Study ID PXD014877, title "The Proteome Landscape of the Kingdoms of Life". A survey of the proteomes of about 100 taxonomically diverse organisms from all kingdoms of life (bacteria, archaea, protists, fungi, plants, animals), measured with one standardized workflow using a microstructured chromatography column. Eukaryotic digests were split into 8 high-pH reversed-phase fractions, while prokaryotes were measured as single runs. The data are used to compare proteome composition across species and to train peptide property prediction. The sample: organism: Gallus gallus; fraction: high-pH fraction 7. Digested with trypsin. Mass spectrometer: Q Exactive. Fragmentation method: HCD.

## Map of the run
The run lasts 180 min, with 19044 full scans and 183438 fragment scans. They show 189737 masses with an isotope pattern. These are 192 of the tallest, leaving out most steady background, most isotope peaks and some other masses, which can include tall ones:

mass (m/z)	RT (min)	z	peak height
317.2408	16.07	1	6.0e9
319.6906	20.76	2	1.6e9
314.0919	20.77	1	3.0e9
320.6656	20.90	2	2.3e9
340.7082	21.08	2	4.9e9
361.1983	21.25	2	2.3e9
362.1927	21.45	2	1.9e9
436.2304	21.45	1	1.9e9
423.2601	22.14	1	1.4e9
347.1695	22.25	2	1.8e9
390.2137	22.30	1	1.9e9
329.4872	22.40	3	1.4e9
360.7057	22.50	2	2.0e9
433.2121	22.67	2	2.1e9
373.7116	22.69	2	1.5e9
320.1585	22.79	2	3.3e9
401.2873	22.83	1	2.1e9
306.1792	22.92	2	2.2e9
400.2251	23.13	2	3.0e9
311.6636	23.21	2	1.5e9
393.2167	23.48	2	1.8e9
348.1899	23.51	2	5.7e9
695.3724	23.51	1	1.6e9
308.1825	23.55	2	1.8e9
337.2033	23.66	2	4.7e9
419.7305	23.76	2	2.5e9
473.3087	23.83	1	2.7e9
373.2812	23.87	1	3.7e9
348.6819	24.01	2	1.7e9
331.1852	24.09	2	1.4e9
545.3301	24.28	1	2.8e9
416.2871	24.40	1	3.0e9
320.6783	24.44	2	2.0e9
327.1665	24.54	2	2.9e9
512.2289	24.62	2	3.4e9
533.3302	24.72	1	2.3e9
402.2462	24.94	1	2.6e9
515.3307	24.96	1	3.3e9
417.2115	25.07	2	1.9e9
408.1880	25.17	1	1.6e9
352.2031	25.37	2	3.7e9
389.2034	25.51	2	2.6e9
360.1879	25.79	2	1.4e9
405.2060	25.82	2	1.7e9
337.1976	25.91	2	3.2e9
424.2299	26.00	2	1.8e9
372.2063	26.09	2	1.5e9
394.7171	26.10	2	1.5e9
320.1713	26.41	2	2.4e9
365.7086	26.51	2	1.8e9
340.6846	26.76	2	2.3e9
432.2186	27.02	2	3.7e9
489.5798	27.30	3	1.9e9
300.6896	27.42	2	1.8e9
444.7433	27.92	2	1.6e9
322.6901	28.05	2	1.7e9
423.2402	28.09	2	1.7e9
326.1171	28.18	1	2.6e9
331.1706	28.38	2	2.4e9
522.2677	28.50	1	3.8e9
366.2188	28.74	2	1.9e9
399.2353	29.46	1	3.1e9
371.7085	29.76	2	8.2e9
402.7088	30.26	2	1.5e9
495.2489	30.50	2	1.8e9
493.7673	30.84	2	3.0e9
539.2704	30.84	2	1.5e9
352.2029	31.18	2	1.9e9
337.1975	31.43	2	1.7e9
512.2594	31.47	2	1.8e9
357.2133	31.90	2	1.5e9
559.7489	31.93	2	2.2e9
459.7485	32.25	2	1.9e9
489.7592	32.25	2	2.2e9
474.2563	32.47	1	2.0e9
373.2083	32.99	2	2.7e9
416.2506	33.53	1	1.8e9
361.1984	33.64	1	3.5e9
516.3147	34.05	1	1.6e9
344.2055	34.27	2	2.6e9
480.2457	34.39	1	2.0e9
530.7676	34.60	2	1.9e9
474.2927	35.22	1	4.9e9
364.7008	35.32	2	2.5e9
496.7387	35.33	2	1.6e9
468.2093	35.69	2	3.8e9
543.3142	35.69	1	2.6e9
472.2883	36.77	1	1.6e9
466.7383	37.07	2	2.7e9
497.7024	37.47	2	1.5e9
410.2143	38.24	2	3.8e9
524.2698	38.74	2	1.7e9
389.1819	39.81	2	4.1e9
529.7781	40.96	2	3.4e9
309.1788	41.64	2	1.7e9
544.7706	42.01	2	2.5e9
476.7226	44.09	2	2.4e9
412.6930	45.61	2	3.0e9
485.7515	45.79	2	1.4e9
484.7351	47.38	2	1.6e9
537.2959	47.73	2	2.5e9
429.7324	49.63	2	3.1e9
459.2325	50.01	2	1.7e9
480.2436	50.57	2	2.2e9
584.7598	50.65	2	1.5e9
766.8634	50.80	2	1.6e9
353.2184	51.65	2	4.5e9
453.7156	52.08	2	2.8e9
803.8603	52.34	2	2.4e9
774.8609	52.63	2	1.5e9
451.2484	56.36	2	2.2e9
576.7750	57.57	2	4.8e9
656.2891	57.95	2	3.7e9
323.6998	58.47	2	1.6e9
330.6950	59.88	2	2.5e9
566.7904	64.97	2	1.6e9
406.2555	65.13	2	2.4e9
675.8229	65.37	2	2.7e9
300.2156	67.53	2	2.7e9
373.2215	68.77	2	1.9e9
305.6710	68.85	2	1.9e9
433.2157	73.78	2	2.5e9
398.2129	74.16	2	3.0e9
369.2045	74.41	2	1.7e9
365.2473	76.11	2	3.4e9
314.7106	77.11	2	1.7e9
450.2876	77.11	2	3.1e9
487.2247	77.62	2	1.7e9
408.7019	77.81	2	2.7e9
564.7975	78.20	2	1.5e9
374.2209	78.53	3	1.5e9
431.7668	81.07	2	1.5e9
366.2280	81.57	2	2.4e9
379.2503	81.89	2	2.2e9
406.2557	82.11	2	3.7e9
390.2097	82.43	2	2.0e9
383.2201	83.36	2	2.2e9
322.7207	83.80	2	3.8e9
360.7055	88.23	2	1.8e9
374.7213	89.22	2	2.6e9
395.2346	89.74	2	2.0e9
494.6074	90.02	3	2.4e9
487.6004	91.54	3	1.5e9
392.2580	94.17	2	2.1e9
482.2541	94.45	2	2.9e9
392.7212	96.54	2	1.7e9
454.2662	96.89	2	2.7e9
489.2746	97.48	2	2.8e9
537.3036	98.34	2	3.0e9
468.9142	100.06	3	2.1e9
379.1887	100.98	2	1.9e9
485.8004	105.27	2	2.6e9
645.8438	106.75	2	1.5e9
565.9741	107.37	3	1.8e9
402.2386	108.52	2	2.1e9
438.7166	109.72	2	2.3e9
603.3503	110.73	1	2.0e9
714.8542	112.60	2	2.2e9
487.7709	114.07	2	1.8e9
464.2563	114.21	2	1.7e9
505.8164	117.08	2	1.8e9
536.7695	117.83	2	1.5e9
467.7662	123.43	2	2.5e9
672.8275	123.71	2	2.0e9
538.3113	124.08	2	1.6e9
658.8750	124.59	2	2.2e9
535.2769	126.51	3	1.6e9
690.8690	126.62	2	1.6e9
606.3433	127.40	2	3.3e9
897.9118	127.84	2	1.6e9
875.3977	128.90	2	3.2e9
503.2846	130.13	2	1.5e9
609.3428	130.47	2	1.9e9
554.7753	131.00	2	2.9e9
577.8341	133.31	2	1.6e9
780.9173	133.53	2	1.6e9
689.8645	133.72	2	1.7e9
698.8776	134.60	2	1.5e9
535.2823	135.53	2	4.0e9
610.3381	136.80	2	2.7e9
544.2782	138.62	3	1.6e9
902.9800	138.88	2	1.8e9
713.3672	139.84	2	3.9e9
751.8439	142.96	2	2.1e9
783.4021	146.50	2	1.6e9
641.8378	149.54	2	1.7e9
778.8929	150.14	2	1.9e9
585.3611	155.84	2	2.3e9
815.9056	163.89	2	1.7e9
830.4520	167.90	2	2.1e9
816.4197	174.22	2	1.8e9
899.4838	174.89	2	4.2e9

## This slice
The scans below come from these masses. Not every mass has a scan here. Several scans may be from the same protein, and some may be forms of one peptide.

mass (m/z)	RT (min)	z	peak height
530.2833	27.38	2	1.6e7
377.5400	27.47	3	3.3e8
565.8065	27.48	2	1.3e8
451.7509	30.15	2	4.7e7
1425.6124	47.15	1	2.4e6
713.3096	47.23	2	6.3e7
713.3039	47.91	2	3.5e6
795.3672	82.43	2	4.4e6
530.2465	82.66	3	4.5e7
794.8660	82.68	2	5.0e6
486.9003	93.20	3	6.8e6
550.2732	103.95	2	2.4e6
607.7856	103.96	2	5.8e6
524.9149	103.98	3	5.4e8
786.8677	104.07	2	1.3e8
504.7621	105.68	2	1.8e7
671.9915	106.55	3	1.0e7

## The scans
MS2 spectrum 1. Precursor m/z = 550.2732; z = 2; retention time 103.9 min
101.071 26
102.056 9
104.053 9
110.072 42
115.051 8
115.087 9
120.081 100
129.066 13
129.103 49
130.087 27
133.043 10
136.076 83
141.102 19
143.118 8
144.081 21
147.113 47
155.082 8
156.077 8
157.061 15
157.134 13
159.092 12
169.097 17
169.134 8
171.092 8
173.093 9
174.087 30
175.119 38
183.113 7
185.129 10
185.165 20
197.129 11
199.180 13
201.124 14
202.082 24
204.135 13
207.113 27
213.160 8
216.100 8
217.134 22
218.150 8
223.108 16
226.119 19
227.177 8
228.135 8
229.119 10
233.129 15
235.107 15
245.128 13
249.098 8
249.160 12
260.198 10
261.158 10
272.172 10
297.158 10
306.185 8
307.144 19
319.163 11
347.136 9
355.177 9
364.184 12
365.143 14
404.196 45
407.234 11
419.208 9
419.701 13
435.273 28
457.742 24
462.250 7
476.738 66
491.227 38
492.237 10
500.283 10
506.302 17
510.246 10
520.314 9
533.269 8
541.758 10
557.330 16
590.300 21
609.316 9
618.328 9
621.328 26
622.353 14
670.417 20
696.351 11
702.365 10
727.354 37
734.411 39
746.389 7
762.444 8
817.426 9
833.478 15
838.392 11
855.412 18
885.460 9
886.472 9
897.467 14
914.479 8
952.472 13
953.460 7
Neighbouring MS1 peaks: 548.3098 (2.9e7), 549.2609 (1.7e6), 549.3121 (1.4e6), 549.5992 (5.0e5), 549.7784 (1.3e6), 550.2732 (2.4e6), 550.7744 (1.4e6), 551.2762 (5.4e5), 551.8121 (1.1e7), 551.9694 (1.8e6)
Call: FPQHVSPC[+57.0215]K (99%)
Peak identities:
ion	m/z
Imm-Q	101.07
Imm-H	110.07
Imm-F	120.08
y1-H2O	129.10
y1-NH3	130.09
Imm-C(cam)	133.04
y1	147.11
a2	217.13
b2	245.13
y2	307.14
b3-H2O	355.18
y6 2+	364.18
y3	404.20
y7-H2O 2+	419.21
y7-NH3 2+	419.70
internal PQHV	462.25
y8 2+	476.74
y4	491.23
b4-H2O	492.24
b4	510.25
precursor-NH3 2+	541.76
y5	590.30
b5	609.32
b6	696.35
y6	727.35
y7-NH3	838.39
y7	855.41
y8	952.47

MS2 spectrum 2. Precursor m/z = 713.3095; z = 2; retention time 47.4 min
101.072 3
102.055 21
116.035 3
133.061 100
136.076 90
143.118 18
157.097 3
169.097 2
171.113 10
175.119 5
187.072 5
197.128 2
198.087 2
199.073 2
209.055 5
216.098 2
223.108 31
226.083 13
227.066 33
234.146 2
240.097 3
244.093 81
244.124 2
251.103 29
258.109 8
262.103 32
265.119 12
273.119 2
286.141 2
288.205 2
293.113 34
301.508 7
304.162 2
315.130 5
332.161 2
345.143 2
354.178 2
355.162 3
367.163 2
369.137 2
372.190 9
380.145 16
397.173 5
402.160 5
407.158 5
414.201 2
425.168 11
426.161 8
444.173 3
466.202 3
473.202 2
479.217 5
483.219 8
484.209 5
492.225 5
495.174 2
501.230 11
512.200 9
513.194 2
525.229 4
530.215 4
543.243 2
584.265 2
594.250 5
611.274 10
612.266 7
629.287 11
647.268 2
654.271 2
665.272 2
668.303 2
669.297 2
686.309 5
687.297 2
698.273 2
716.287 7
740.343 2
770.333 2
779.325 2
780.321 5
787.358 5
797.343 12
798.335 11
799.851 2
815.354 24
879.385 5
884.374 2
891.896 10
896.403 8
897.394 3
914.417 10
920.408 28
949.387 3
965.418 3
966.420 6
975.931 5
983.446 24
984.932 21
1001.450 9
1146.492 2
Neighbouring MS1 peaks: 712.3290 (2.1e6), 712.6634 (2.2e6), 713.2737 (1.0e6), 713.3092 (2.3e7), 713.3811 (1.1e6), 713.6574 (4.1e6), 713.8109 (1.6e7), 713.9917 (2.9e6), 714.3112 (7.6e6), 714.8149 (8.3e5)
Call: VGSQEQGEVSYEN (99%)
Peak identities:
ion	m/z
Imm-Q	101.07
Imm-E	102.06
y1-NH3	116.04
y1	133.06
Imm-Y	136.08
b2	157.10
internal GE	187.07
internal SQ-H2O	198.09
internal SQ	216.10
internal SY-CO	223.11
internal QE-H2O	240.10
y2-H2O	244.09
internal SY	251.10
internal QE	258.11
y2	262.10
internal YE-CO	265.12
internal GSQ	273.12
internal GEV	286.14
internal YE	293.11
internal EQG	315.13
internal SQE	345.14
b4-H2O	354.18
b4-NH3	355.16
b4	372.19
internal SYE	380.15
internal GSQE	402.16
y3-H2O	407.16
internal QGEV	414.20
y3	425.17
internal EQGE	444.17
internal SQEQ	473.20
internal EVSY	479.22
b5-H2O	483.22
b5-NH3	484.21
y4-NH3	495.17
b5	501.23
y4	512.20
y5-NH3	594.25
y5	611.27
b6-NH3	612.27
b6	629.29
b7-H2O	668.30
b7	686.31
y7-H2O	779.33
a8	787.36
y7	797.34
b8-NH3	798.34
b8	815.35
b9-H2O	896.40
b9-NH3	897.39
b9	914.42
b10-H2O	983.45
b10	1001.45
b11-H2O	1146.49

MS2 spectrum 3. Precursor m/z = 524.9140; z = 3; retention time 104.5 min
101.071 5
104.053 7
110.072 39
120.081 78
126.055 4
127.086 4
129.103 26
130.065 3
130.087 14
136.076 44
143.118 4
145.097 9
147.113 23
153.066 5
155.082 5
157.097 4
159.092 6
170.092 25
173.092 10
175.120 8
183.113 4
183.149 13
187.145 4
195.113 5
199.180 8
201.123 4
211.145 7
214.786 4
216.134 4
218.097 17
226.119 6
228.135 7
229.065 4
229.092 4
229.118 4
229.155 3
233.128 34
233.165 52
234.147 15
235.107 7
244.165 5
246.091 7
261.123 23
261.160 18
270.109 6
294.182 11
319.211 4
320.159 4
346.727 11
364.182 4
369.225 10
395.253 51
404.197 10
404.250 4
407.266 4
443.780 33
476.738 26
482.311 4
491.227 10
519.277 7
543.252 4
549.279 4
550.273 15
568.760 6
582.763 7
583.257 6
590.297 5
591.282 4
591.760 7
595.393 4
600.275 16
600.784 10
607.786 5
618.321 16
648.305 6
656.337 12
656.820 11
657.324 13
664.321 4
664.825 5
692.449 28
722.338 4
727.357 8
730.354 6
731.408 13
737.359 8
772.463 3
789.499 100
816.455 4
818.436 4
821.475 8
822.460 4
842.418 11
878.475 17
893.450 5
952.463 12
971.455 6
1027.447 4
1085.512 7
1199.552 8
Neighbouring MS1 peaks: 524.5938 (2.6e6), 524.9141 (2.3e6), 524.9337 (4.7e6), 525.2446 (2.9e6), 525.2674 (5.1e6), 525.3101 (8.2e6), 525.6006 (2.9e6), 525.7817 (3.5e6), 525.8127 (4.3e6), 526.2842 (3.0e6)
Relative to scan 1, the neutral mass is about 473.19 Da heavier. Recurring here: that scan's y1, y3, y4, y5, y6, y6 2+, y8 and y8 2+.
Call: NMLDFPQHVSPC[+57.0215]K (99%)
Peak identities:
ion	m/z
Imm-Q	101.07
Imm-M	104.05
Imm-H	110.07
Imm-F	120.08
y1-H2O	129.10
y1-NH3	130.09
y1	147.11
a2	218.10
b2-NH3	229.07
b2	246.09
y6 2+	364.18
y3	404.20
y8 2+	476.74
y4	491.23
internal PQHVS	549.28
y9 2+	550.27
y5	590.30
y10 2+	607.79
y6	727.36
y8	952.46
Likely interfering peptide: LFINNEWHDAVSK (3+, m/z 524.93): y2 234.15, b2 261.16, y4 404.25, y5 519.28, y6 656.34, y7 842.42, y8 971.46, y10 1199.55

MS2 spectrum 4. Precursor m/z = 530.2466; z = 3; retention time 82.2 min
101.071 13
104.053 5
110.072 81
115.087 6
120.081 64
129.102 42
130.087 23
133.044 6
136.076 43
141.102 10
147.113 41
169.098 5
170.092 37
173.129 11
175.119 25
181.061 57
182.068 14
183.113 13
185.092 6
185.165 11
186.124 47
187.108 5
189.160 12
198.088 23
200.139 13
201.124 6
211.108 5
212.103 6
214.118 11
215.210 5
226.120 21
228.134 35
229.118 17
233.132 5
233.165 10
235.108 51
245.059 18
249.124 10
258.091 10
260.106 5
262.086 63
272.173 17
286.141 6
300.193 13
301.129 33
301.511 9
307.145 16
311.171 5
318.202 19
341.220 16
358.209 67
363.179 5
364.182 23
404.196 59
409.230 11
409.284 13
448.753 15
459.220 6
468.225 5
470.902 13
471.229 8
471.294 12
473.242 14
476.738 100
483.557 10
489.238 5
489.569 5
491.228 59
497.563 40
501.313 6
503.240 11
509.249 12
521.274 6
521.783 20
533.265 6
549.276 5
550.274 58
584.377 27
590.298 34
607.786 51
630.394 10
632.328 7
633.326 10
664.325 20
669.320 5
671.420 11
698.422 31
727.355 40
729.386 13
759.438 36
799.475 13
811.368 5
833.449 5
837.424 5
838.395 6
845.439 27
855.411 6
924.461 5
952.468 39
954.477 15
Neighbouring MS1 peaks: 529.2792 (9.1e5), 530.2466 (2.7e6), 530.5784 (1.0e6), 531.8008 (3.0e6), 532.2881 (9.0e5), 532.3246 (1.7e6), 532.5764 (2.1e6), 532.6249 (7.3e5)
Relative to scan 3, this peptide measures about 16.00 Da heavier. The peaks in common include scan 3's y4, y5, y6, y6 2+, y8, y8 2+, y9 2+ and y10 2+. Shifted by that mass: that scan's b2 to 262.09.
Call: NM[+15.9949]LDFPQHVSPC[+57.0215]K (99%)
Peak identities:
ion	m/z
Imm-Q	101.07
Imm-M	104.05
Imm-H	110.07
Imm-F	120.08
y1-H2O	129.10
y1-NH3	130.09
Imm-C(cam)	133.04
y1	147.11
b2-CH4SO	198.09
b2-NH3	245.06
b2	262.09
y2	307.15
b3-CH4SO	311.17
internal PQH	363.18
y6 2+	364.18
y3	404.20
y8-NH3 2+	468.23
internal LDFP	473.24
y8 2+	476.74
y4	491.23
internal PQHVS	549.28
y9 2+	550.27
y5	590.30
y10 2+	607.79
y11 2+	664.33
y6	727.36
y7-NH3	838.40
y7	855.41
y8	952.47

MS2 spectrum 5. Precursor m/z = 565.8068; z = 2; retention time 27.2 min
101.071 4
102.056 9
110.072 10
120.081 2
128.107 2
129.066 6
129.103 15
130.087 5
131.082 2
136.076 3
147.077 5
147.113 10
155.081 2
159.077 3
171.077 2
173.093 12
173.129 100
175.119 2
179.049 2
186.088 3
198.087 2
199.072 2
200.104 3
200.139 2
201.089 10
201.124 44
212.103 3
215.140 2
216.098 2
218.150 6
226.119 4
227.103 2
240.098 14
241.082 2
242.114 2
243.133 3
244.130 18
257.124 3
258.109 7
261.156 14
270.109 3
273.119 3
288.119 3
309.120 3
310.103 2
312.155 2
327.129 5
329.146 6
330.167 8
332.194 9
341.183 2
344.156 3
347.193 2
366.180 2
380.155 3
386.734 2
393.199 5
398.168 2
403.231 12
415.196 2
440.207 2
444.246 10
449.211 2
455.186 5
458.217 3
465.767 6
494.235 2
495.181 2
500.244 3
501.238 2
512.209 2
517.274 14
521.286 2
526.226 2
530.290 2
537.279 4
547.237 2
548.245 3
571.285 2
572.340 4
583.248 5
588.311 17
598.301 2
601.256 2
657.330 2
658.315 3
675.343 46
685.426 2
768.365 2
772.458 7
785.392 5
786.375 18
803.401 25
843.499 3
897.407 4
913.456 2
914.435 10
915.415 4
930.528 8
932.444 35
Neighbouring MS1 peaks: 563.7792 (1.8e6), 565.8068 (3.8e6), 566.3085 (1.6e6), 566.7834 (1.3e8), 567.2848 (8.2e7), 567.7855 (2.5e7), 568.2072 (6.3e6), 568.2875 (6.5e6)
Call: AESASLKPEAK (99%)
Peak identities:
ion	m/z
Imm-E	102.06
y1-H2O	129.10
y1-NH3	130.09
y1	147.11
a2	173.09
y2-H2O	200.14
b2	201.09
y2-NH3	201.12
y2	218.15
b3-H2O	270.11
b3	288.12
y3-NH3	330.17
y3	347.19
y7 2+	386.73
y4	444.25
y9 2+	465.77
y10-H2O 2+	521.29
y10 2+	530.29
y5	572.34
y6	685.43
y7	772.46
y8	843.50
b9	913.46
y9	930.53

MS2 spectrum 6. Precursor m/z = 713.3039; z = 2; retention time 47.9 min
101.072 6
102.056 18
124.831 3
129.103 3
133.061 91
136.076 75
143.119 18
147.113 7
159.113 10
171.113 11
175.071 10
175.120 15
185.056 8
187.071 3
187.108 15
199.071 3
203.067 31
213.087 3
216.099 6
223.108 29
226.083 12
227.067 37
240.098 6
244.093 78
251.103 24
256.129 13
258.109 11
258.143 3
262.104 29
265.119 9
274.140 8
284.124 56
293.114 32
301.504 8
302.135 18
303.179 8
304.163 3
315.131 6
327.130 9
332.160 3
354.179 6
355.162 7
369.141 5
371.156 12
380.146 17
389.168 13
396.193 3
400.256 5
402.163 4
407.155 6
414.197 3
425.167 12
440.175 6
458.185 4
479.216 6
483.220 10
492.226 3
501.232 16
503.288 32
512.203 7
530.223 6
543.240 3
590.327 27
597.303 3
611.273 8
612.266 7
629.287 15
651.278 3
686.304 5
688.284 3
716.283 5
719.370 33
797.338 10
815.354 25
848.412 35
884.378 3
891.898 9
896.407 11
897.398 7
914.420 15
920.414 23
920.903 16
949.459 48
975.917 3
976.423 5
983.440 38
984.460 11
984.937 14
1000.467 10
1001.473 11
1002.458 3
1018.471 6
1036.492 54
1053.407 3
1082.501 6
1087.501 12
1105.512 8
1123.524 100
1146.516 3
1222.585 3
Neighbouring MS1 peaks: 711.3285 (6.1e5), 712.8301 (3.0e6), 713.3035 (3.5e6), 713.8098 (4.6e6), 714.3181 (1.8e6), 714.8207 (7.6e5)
The same precursor as scan 2. Shared peaks include scan 2's b8, b9, y1, y2, y3, y4, y5 and y7.
Call: VGSQEQGEVSYEN (90%)
Peak identities:
ion	m/z
Imm-Q	101.07
Imm-E	102.06
a2	129.10
y1	133.06
Imm-Y	136.08
y2-H2O	244.09
y2	262.10
internal EQG	315.13
b4-H2O	354.18
b4-NH3	355.16
internal SYE	380.15
internal GSQE	402.16
y3-H2O	407.16
internal QGEV	414.20
y3	425.17
internal EVSY	479.22
b5-H2O	483.22
b5	501.23
y4	512.20
y5	611.27
b6-NH3	612.27
b6	629.29
b7	686.30
y7	797.34
b8	815.35
b9-H2O	896.41
b9-NH3	897.40
b9	914.42
b10-H2O	983.44
b10	1001.47
b11-H2O	1146.52

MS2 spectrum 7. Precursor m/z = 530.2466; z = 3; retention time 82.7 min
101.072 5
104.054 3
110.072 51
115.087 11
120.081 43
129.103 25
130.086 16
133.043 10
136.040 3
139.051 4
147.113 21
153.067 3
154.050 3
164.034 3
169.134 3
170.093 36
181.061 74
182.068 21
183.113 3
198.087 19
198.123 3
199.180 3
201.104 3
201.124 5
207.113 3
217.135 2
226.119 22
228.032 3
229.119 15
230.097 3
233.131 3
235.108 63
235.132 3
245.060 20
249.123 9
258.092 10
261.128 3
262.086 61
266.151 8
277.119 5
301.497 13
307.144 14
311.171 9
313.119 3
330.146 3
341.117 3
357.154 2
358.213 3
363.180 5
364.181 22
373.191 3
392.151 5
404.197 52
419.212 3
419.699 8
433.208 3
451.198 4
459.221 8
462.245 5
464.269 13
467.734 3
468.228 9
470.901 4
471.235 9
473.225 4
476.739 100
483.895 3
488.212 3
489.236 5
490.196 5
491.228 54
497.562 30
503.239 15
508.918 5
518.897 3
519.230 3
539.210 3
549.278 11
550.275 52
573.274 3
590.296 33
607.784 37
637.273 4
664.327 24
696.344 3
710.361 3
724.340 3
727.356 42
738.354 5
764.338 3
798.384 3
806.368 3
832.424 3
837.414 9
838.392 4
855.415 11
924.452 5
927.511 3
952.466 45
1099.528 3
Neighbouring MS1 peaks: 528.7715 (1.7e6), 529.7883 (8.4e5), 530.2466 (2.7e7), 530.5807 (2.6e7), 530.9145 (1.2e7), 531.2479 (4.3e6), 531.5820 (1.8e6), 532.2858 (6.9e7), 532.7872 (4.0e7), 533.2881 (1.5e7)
The same precursor as scan 4. The peaks in common include scan 4's y6, y6 2+, y7, y8, y8 2+, y9 2+, y10 2+ and y11 2+.
Call: NM[+15.9949]LDFPQHVSPC[+57.0215]K (99%)
Peak identities:
ion	m/z
Imm-Q	101.07
Imm-M	104.05
Imm-H	110.07
Imm-F	120.08
y1-H2O	129.10
y1-NH3	130.09
Imm-C(cam)	133.04
y1	147.11
b2-CH4SO	198.09
internal PQ-CO	198.12
internal LD-CO	201.12
internal PQ	226.12
internal LD	229.12
internal PC[+57.0215]-CO	230.10
internal M[+15.9949]L-CO	233.13
b2-NH3	245.06
internal PC[+57.0215]	258.09
internal M[+15.9949]L	261.13
b2	262.09
y2	307.14
b3-CH4SO	311.17
internal PQH	363.18
y6 2+	364.18
y3	404.20
y7-NH3 2+	419.70
internal PQHV	462.25
y8-H2O 2+	467.73
y8-NH3 2+	468.23
y8 2+	476.74
internal DFPQ	488.21
b4	490.20
y4	491.23
precursor-CH4SO 3+	508.92
internal PQHVS	549.28
y9 2+	550.28
y5-NH3	573.27
y5	590.30
y10 2+	607.78
y11 2+	664.33
y6	727.36
b7-CH4SO	798.38
y7-NH3	838.39
y7	855.42
y8	952.47
y9	1099.53

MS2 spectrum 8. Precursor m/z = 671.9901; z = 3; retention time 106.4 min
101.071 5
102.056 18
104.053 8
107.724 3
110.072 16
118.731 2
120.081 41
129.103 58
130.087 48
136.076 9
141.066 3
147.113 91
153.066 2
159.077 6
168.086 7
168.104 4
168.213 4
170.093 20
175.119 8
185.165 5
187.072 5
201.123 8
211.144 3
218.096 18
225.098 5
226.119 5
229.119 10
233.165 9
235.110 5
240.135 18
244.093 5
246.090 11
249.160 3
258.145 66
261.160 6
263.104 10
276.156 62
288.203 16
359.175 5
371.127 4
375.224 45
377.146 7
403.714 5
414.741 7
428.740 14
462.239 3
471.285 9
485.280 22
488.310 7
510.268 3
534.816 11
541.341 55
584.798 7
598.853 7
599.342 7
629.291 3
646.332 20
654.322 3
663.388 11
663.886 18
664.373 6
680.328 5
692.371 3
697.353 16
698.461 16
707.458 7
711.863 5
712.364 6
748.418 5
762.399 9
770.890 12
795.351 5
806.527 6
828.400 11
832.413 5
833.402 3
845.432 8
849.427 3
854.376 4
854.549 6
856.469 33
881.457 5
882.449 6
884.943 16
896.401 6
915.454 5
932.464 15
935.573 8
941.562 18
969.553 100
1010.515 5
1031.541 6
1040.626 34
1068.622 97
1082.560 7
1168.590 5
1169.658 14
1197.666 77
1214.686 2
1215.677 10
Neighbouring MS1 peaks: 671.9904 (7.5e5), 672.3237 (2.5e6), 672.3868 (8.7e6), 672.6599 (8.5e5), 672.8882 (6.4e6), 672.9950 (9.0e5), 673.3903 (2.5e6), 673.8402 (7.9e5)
Call: NMLDFPQHVSPC[+57.0215]K[+57.0215]DIR (35%)
Peak identities:
ion	m/z
Imm-Q	101.07
Imm-M	104.05
Imm-H	110.07
Imm-F	120.08
y1	175.12
a2	218.10
b2	246.09
y2	288.20
b3	359.18
y9 2+	584.80
y11 2+	697.35
y12 2+	770.89
y13 2+	828.40
y6	845.43
y14 2+	884.94
y7	932.46
y8	1031.54
y9	1168.59

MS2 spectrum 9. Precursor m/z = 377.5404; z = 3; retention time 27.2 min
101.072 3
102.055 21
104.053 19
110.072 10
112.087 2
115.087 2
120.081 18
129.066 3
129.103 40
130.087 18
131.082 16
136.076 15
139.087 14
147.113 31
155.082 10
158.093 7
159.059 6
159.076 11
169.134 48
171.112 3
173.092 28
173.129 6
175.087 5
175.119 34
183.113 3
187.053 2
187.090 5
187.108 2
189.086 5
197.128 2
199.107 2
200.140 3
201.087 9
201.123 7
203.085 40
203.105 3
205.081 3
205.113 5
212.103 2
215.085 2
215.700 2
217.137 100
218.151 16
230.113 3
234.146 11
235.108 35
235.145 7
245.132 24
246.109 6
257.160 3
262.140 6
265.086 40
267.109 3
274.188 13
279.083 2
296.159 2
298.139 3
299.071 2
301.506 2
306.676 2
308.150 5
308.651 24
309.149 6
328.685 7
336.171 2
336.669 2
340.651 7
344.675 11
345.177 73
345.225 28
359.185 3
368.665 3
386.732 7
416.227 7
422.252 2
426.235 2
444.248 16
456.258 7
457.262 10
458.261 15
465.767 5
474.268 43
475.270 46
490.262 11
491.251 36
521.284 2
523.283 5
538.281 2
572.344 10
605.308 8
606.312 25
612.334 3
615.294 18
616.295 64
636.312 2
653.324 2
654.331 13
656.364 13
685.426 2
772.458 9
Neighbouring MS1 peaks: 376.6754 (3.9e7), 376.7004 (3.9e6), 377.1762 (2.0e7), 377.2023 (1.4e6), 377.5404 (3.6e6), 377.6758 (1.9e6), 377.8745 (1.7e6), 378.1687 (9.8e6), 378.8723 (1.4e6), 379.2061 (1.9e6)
The same neutral mass as scan 5, at another charge and at about the same time. Shared peaks include scan 5's y1, y2, y4, y5, y6, y7, y7 2+ and y9 2+.
Call: AESASLKPEAK (90%)
Peak identities:
ion	m/z
Imm-E	102.06
y1-H2O	129.10
y1-NH3	130.09
y1	147.11
a2	173.09
y2-H2O	200.14
b2	201.09
y2-NH3	201.12
y2	218.15
y7 2+	386.73
y8 2+	422.25
y4-H2O	426.24
y4	444.25
y9 2+	465.77
y10-H2O 2+	521.28
y5	572.34
y6	685.43
y7	772.46

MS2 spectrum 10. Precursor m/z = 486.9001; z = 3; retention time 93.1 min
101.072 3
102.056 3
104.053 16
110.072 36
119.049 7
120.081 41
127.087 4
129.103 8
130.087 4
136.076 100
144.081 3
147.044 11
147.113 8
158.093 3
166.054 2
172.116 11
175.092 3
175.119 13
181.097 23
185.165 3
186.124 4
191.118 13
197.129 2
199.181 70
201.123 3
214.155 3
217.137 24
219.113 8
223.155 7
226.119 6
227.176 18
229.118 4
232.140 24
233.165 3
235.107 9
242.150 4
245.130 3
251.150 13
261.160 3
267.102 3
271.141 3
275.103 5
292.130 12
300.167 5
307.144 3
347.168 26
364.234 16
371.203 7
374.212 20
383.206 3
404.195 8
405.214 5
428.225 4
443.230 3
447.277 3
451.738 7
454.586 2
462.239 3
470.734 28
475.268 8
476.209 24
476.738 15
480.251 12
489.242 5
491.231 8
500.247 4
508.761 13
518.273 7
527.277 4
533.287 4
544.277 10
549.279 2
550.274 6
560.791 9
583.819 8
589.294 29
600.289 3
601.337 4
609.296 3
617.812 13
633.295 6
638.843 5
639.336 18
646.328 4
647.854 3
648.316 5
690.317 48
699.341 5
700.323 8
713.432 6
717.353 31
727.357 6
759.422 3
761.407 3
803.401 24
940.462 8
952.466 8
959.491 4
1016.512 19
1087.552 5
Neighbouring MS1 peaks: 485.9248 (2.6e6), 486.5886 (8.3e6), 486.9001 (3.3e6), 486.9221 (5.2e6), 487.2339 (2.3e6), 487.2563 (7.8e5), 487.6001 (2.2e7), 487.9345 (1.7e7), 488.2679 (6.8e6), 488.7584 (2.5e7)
Relative to scan 3, the neutral mass is about 114.04 Da lighter. Recurring here: scan 3's y1, y3, y4, y6, y8, y8 2+ and y9 2+.
Call: MLDFPQHVSPC[+57.0215]K (95%)
Peak identities:
ion	m/z
Imm-Q	101.07
Imm-M	104.05
Imm-H	110.07
Imm-F	120.08
y1-H2O	129.10
y1-NH3	130.09
y1	147.11
a2	217.14
b2	245.13
y2	307.14
y3	404.20
y8 2+	476.74
y4	491.23
y9 2+	550.27
y6	727.36
y8	952.47

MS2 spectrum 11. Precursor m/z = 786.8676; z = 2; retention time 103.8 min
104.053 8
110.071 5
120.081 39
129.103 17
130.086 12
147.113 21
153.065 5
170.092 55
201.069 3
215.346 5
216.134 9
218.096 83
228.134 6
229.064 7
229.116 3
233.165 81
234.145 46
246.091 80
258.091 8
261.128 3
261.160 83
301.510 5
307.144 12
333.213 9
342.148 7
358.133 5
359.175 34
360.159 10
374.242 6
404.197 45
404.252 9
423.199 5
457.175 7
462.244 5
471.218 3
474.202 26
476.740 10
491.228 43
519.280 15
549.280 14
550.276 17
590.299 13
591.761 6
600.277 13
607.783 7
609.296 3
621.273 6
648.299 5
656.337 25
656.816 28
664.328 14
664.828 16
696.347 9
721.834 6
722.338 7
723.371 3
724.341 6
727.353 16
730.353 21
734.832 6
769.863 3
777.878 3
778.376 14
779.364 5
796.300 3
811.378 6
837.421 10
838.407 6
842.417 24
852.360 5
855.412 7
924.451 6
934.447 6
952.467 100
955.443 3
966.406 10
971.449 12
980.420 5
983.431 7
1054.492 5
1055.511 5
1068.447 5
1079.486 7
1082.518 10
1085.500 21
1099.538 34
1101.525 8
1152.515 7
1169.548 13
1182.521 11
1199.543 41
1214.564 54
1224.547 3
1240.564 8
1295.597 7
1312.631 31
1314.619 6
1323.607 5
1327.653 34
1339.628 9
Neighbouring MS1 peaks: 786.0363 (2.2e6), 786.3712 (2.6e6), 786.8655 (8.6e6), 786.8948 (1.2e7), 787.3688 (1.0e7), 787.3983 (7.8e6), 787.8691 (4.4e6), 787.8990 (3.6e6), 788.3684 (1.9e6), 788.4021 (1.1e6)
The same neutral mass as scan 3, at another charge. The peaks in common include scan 3's y3, y4, y5, y6, y8, y8 2+, y9 2+ and y10 2+.
Call: NMLDFPQHVSPC[+57.0215]K (99%)
Peak identities:
ion	m/z
Imm-M	104.05
Imm-H	110.07
Imm-F	120.08
y1-H2O	129.10
y1-NH3	130.09
y1	147.11
a2	218.10
b2-NH3	229.06
internal LD	229.12
b2	246.09
internal PC[+57.0215]	258.09
y2	307.14
b3-NH3	342.15
b3	359.18
internal MLD	360.16
y3	404.20
b4-NH3	457.18
internal PQHV	462.24
b4	474.20
y8 2+	476.74
y4	491.23
internal PQHVS	549.28
y9 2+	550.28
y5	590.30
y10 2+	607.78
b5	621.27
y11 2+	664.33
y11 2+ M+1	664.83
y6	727.35
y7	855.41
y8-H2O	934.45
y8	952.47
a8	955.44
b8-NH3	966.41
b8	983.43
b9	1082.52
y9	1099.54
b10-NH3	1152.52
b10	1169.55
y10	1214.56
y11	1327.65
Likely interfering peptide: LFINNEWHDAVSK (2+, m/z 786.89): y2 234.15, b2 261.16, y3 333.21, b3 374.24, y4 404.25, y5 519.28, y6 656.34, y7 842.42, y9 1085.50, y10 1199.54, y11 1312.63

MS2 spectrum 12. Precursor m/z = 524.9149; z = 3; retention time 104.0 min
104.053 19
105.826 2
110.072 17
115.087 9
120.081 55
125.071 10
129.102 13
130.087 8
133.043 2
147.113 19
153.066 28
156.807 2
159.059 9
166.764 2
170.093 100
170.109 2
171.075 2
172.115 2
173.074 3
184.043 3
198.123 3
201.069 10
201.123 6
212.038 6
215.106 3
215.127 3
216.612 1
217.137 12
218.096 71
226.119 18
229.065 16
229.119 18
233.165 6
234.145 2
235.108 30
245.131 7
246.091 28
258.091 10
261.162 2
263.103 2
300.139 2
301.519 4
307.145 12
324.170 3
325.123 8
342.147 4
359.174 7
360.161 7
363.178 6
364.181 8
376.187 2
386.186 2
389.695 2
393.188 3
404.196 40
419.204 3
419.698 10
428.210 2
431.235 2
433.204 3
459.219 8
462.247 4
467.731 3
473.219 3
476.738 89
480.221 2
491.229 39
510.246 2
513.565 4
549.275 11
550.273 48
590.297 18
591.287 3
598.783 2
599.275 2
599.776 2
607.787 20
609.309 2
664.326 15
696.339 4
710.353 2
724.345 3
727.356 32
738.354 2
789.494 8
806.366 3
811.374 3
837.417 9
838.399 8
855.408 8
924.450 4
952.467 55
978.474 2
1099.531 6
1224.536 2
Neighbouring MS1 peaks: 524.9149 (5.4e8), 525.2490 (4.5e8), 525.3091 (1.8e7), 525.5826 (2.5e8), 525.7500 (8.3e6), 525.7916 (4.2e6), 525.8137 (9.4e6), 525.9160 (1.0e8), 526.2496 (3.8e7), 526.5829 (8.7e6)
The same neutral mass as scan 11, at another charge and at about the same time. Shared peaks include that scan's y6, y7, y8, y8 2+, y9, y9 2+, y10 2+ and y11 2+.
Call: NMLDFPQHVSPC[+57.0215]K (99%)
Peak identities:
ion	m/z
Imm-M	104.05
Imm-H	110.07
Imm-F	120.08
y1-H2O	129.10
y1-NH3	130.09
Imm-C(cam)	133.04
y1	147.11
internal PQ-CO	198.12
internal LD-CO	201.12
internal ML-CO	217.14
a2	218.10
internal PQ	226.12
b2-NH3	229.07
internal LD	229.12
internal DF-CO	235.11
internal ML	245.13
b2	246.09
internal PC[+57.0215]	258.09
internal DF	263.10
y2	307.15
b3-NH3	342.15
b3	359.17
internal MLD	360.16
internal PQH	363.18
y6 2+	364.18
internal LDF	376.19
y3-H2O	386.19
y3	404.20
y7-H2O 2+	419.20
y7-NH3 2+	419.70
y7 2+	428.21
internal PQHV	462.25
y8-H2O 2+	467.73
y4-H2O	473.22
y8 2+	476.74
y4	491.23
internal FPQH	510.25
internal PQHVS	549.28
y9 2+	550.27
y5	590.30
y10-H2O 2+	598.78
y10-NH3 2+	599.28
y10-NH3 2+ M+1	599.78
y10 2+	607.79
y11 2+	664.33
y6	727.36
y7	855.41
y8	952.47
y9	1099.53

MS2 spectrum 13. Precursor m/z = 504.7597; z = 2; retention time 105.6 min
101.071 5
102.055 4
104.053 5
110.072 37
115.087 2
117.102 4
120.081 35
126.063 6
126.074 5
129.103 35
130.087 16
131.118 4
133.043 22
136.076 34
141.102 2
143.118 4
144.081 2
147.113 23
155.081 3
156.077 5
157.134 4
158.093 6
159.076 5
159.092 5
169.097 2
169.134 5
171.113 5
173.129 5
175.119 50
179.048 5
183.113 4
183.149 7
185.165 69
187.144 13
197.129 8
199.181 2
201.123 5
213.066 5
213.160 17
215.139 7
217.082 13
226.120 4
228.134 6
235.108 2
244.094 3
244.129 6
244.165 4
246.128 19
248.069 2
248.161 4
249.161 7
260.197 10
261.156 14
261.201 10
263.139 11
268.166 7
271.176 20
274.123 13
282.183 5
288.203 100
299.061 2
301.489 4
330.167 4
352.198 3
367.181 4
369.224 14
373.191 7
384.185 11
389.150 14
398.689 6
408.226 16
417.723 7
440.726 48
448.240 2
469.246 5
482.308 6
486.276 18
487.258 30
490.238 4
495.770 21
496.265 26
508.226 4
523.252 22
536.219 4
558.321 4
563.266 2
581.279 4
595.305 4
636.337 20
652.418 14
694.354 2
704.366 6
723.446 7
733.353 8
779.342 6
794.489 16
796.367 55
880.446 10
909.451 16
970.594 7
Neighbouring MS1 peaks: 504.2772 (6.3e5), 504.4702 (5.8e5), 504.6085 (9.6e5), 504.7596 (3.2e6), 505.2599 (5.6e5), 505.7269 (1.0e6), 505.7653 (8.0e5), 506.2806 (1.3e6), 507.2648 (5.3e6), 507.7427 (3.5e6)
Call: VLC[+57.0215]IDFNK (90%)
Peak identities:
ion	m/z
Imm-F	120.08
y1-H2O	129.10
y1-NH3	130.09
Imm-C(cam)	133.04
y1	147.11
a2	185.17
b2	213.16
y2-NH3	244.13
y2	261.16
b3	373.19
internal C[+57.0215]ID	389.15
y6 2+	398.69
y3	408.23
b4	486.28
y4	523.25
internal C[+57.0215]IDF	536.22
y5	636.34
y6-NH3	779.34
y6	796.37
y7	909.45

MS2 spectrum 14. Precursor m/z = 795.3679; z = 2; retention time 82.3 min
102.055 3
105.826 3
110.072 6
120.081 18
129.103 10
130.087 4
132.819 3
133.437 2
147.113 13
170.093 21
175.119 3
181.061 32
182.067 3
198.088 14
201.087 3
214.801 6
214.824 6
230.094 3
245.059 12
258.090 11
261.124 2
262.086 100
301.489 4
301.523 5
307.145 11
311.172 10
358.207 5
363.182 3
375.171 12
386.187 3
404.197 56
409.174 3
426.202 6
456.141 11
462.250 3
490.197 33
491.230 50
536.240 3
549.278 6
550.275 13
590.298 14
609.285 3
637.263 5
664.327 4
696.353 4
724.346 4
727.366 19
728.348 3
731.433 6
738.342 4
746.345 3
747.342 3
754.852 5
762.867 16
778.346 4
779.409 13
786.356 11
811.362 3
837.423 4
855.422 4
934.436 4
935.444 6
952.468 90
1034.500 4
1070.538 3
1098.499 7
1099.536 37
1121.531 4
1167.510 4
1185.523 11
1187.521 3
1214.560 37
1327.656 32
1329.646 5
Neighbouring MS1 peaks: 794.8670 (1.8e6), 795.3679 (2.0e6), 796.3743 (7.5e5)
Call: NM[+15.9949]LDFPQHVSPC[+57.0215]K via the M+1 peak (99%)
Peak identities:
ion	m/z
Imm-H	110.07
Imm-F	120.08
y1-H2O	129.10
y1-NH3	130.09
y1	147.11
b2-CH4SO	198.09
internal PC[+57.0215]-CO	230.09
b2-NH3	245.06
internal PC[+57.0215]	258.09
b2	262.09
y2	307.15
b3-CH4SO	311.17
b3	375.17
y3-H2O	386.19
y3	404.20
b4-CH4SO	426.20
internal PQHV	462.25
b4	490.20
y4	491.23
internal PQHVS	549.28
y9 2+	550.28
y5	590.30
b5	637.26
y11 2+	664.33
y6	727.37
precursor-CH4SO 2+	762.87
precursor-NH3 2+	786.36
y7	855.42
y8-NH3	935.44
y8	952.47
b9-CH4SO	1034.50
b9	1098.50
y9	1099.54
b10-H2O	1167.51
b10	1185.52
y10	1214.56
y11	1327.66

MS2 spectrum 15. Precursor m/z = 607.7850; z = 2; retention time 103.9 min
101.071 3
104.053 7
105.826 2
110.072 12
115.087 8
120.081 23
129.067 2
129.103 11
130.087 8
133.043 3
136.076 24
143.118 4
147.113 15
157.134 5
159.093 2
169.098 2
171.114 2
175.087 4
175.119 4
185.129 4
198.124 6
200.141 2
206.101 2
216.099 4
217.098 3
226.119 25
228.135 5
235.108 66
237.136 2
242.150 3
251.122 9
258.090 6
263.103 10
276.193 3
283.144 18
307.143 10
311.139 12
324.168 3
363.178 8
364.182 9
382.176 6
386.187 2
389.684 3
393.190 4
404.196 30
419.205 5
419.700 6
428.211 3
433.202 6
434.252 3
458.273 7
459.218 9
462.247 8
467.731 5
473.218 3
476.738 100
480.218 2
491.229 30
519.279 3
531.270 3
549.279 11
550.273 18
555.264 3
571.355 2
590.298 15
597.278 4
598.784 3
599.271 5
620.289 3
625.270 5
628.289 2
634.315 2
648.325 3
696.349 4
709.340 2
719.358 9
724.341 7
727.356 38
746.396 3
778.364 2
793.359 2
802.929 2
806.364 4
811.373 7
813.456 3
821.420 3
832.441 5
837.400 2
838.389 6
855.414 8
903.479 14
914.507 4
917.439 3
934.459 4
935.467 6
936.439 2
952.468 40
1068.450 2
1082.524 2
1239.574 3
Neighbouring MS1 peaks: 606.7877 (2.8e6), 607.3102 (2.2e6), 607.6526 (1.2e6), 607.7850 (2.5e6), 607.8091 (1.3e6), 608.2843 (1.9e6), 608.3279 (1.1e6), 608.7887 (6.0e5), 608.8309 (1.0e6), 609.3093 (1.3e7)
Relative to scan 1, this peptide measures about 115.02 Da heavier. Recurring here: scan 1's y3, y4, y5, y6, y6 2+, y7, y8 and y8 2+. Moved by the same mass: scan 1's b4 to 625.27 (b5 here), b5 to 724.34 (b6 here), b6 to 811.37 (b7 here).
Call: DFPQHVSPC[+57.0215]K (99%)
Peak identities:
ion	m/z
Imm-Q	101.07
Imm-H	110.07
Imm-F	120.08
y1-H2O	129.10
y1-NH3	130.09
Imm-C(cam)	133.04
y1	147.11
internal PQ-CO	198.12
internal PQ	226.12
a2	235.11
internal HV	237.14
internal PC[+57.0215]	258.09
b2	263.10
y2	307.14
internal HVS	324.17
internal PQH	363.18
y6 2+	364.18
y3-H2O	386.19
y3	404.20
y7-H2O 2+	419.21
y7-NH3 2+	419.70
y7 2+	428.21
internal PQHV	462.25
y8-H2O 2+	467.73
y4-H2O	473.22
y8 2+	476.74
y4	491.23
internal PQHVS	549.28
y9 2+	550.27
y5	590.30
a5	597.28
precursor-H2O 2+	598.78
precursor-NH3 2+	599.27
b5	625.27
a6	696.35
y6-H2O	709.34
b6	724.34
y6	727.36
b7-H2O	793.36
b7	811.37
y7-H2O	837.40
y7-NH3	838.39
y7	855.41
y8-H2O	934.46
y8	952.47
b9	1068.45

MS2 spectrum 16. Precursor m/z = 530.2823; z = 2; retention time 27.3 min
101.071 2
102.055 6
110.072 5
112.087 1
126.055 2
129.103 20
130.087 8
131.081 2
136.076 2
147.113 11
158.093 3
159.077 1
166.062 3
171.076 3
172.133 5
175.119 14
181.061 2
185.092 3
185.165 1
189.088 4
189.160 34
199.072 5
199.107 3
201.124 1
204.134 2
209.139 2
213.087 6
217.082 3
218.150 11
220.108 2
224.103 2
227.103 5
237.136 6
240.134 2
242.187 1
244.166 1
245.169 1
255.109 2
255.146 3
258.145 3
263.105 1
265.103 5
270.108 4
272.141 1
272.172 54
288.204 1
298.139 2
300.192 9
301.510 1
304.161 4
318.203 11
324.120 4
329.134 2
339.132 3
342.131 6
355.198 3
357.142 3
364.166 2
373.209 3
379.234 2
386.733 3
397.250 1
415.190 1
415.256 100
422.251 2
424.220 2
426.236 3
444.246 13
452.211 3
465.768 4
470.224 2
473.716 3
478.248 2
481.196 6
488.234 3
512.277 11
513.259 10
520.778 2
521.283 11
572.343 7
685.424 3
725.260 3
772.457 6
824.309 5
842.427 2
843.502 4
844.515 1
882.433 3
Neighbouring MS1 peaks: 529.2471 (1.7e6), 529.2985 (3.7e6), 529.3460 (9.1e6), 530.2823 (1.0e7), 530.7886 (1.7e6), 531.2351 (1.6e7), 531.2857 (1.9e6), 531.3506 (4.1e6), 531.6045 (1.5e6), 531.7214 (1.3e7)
Relative to scan 5, the neutral mass is about 71.05 Da lighter. Shared peaks include that scan's y2, y4, y5, y6, y7, y7 2+, y8 and y9 2+.
Call: ESASLKPEAK (90%)
Peak identities:
ion	m/z
a1	102.06
y1-H2O	129.10
y1-NH3	130.09
y1	147.11
a2	189.09
b2-H2O	199.07
y2-NH3	201.12
b2	217.08
y2	218.15
b3-H2O	270.11
internal PEA	298.14
internal KPE	355.20
b4-H2O	357.14
y7 2+	386.73
y8 2+	422.25
y4-H2O	426.24
y4	444.25
y9 2+	465.77
b5-H2O	470.22
b5	488.23
precursor-H2O 2+	521.28
y5	572.34
y6	685.42
y7	772.46
b8	842.43
y8	843.50

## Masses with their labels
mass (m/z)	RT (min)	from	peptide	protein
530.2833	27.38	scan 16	ESASLKPEAK	THOP1
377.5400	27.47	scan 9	AESASLKPEAK	THOP1
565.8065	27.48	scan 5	AESASLKPEAK	THOP1
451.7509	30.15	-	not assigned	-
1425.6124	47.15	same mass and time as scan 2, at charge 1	VGSQEQGEVSYEN	THOP1
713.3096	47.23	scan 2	VGSQEQGEVSYEN	THOP1
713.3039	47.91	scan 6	VGSQEQGEVSYEN	THOP1
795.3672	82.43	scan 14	NM[+15.9949]LDFPQHVSPC[+57.0215]K via the M+1 peak	THOP1
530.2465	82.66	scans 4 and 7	NM[+15.9949]LDFPQHVSPC[+57.0215]K	THOP1
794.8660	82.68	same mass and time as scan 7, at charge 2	NM[+15.9949]LDFPQHVSPC[+57.0215]K	THOP1
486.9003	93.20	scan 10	MLDFPQHVSPC[+57.0215]K	THOP1
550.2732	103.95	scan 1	FPQHVSPC[+57.0215]K	THOP1
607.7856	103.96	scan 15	DFPQHVSPC[+57.0215]K	THOP1
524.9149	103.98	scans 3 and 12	NMLDFPQHVSPC[+57.0215]K	THOP1
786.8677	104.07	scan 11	NMLDFPQHVSPC[+57.0215]K	THOP1
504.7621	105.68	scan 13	VLC[+57.0215]IDFNK	THOP1
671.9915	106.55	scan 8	NMLDFPQHVSPC[+57.0215]K[+57.0215]DIR (only a guess)	THOP1, if the peptide is right

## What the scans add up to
- Scans 1, 2, 3, 4, 5, 6, 7, 9, 10, 11, 12, 13, 14, 15 and 16: 8 peptides of Thimet oligopeptidase (THOP1, A0A8V1A9D7). These scans cover residues 49-61, 78-90, 127-137 and 171-178 of its 686 residues. Scan 8 may belong here too.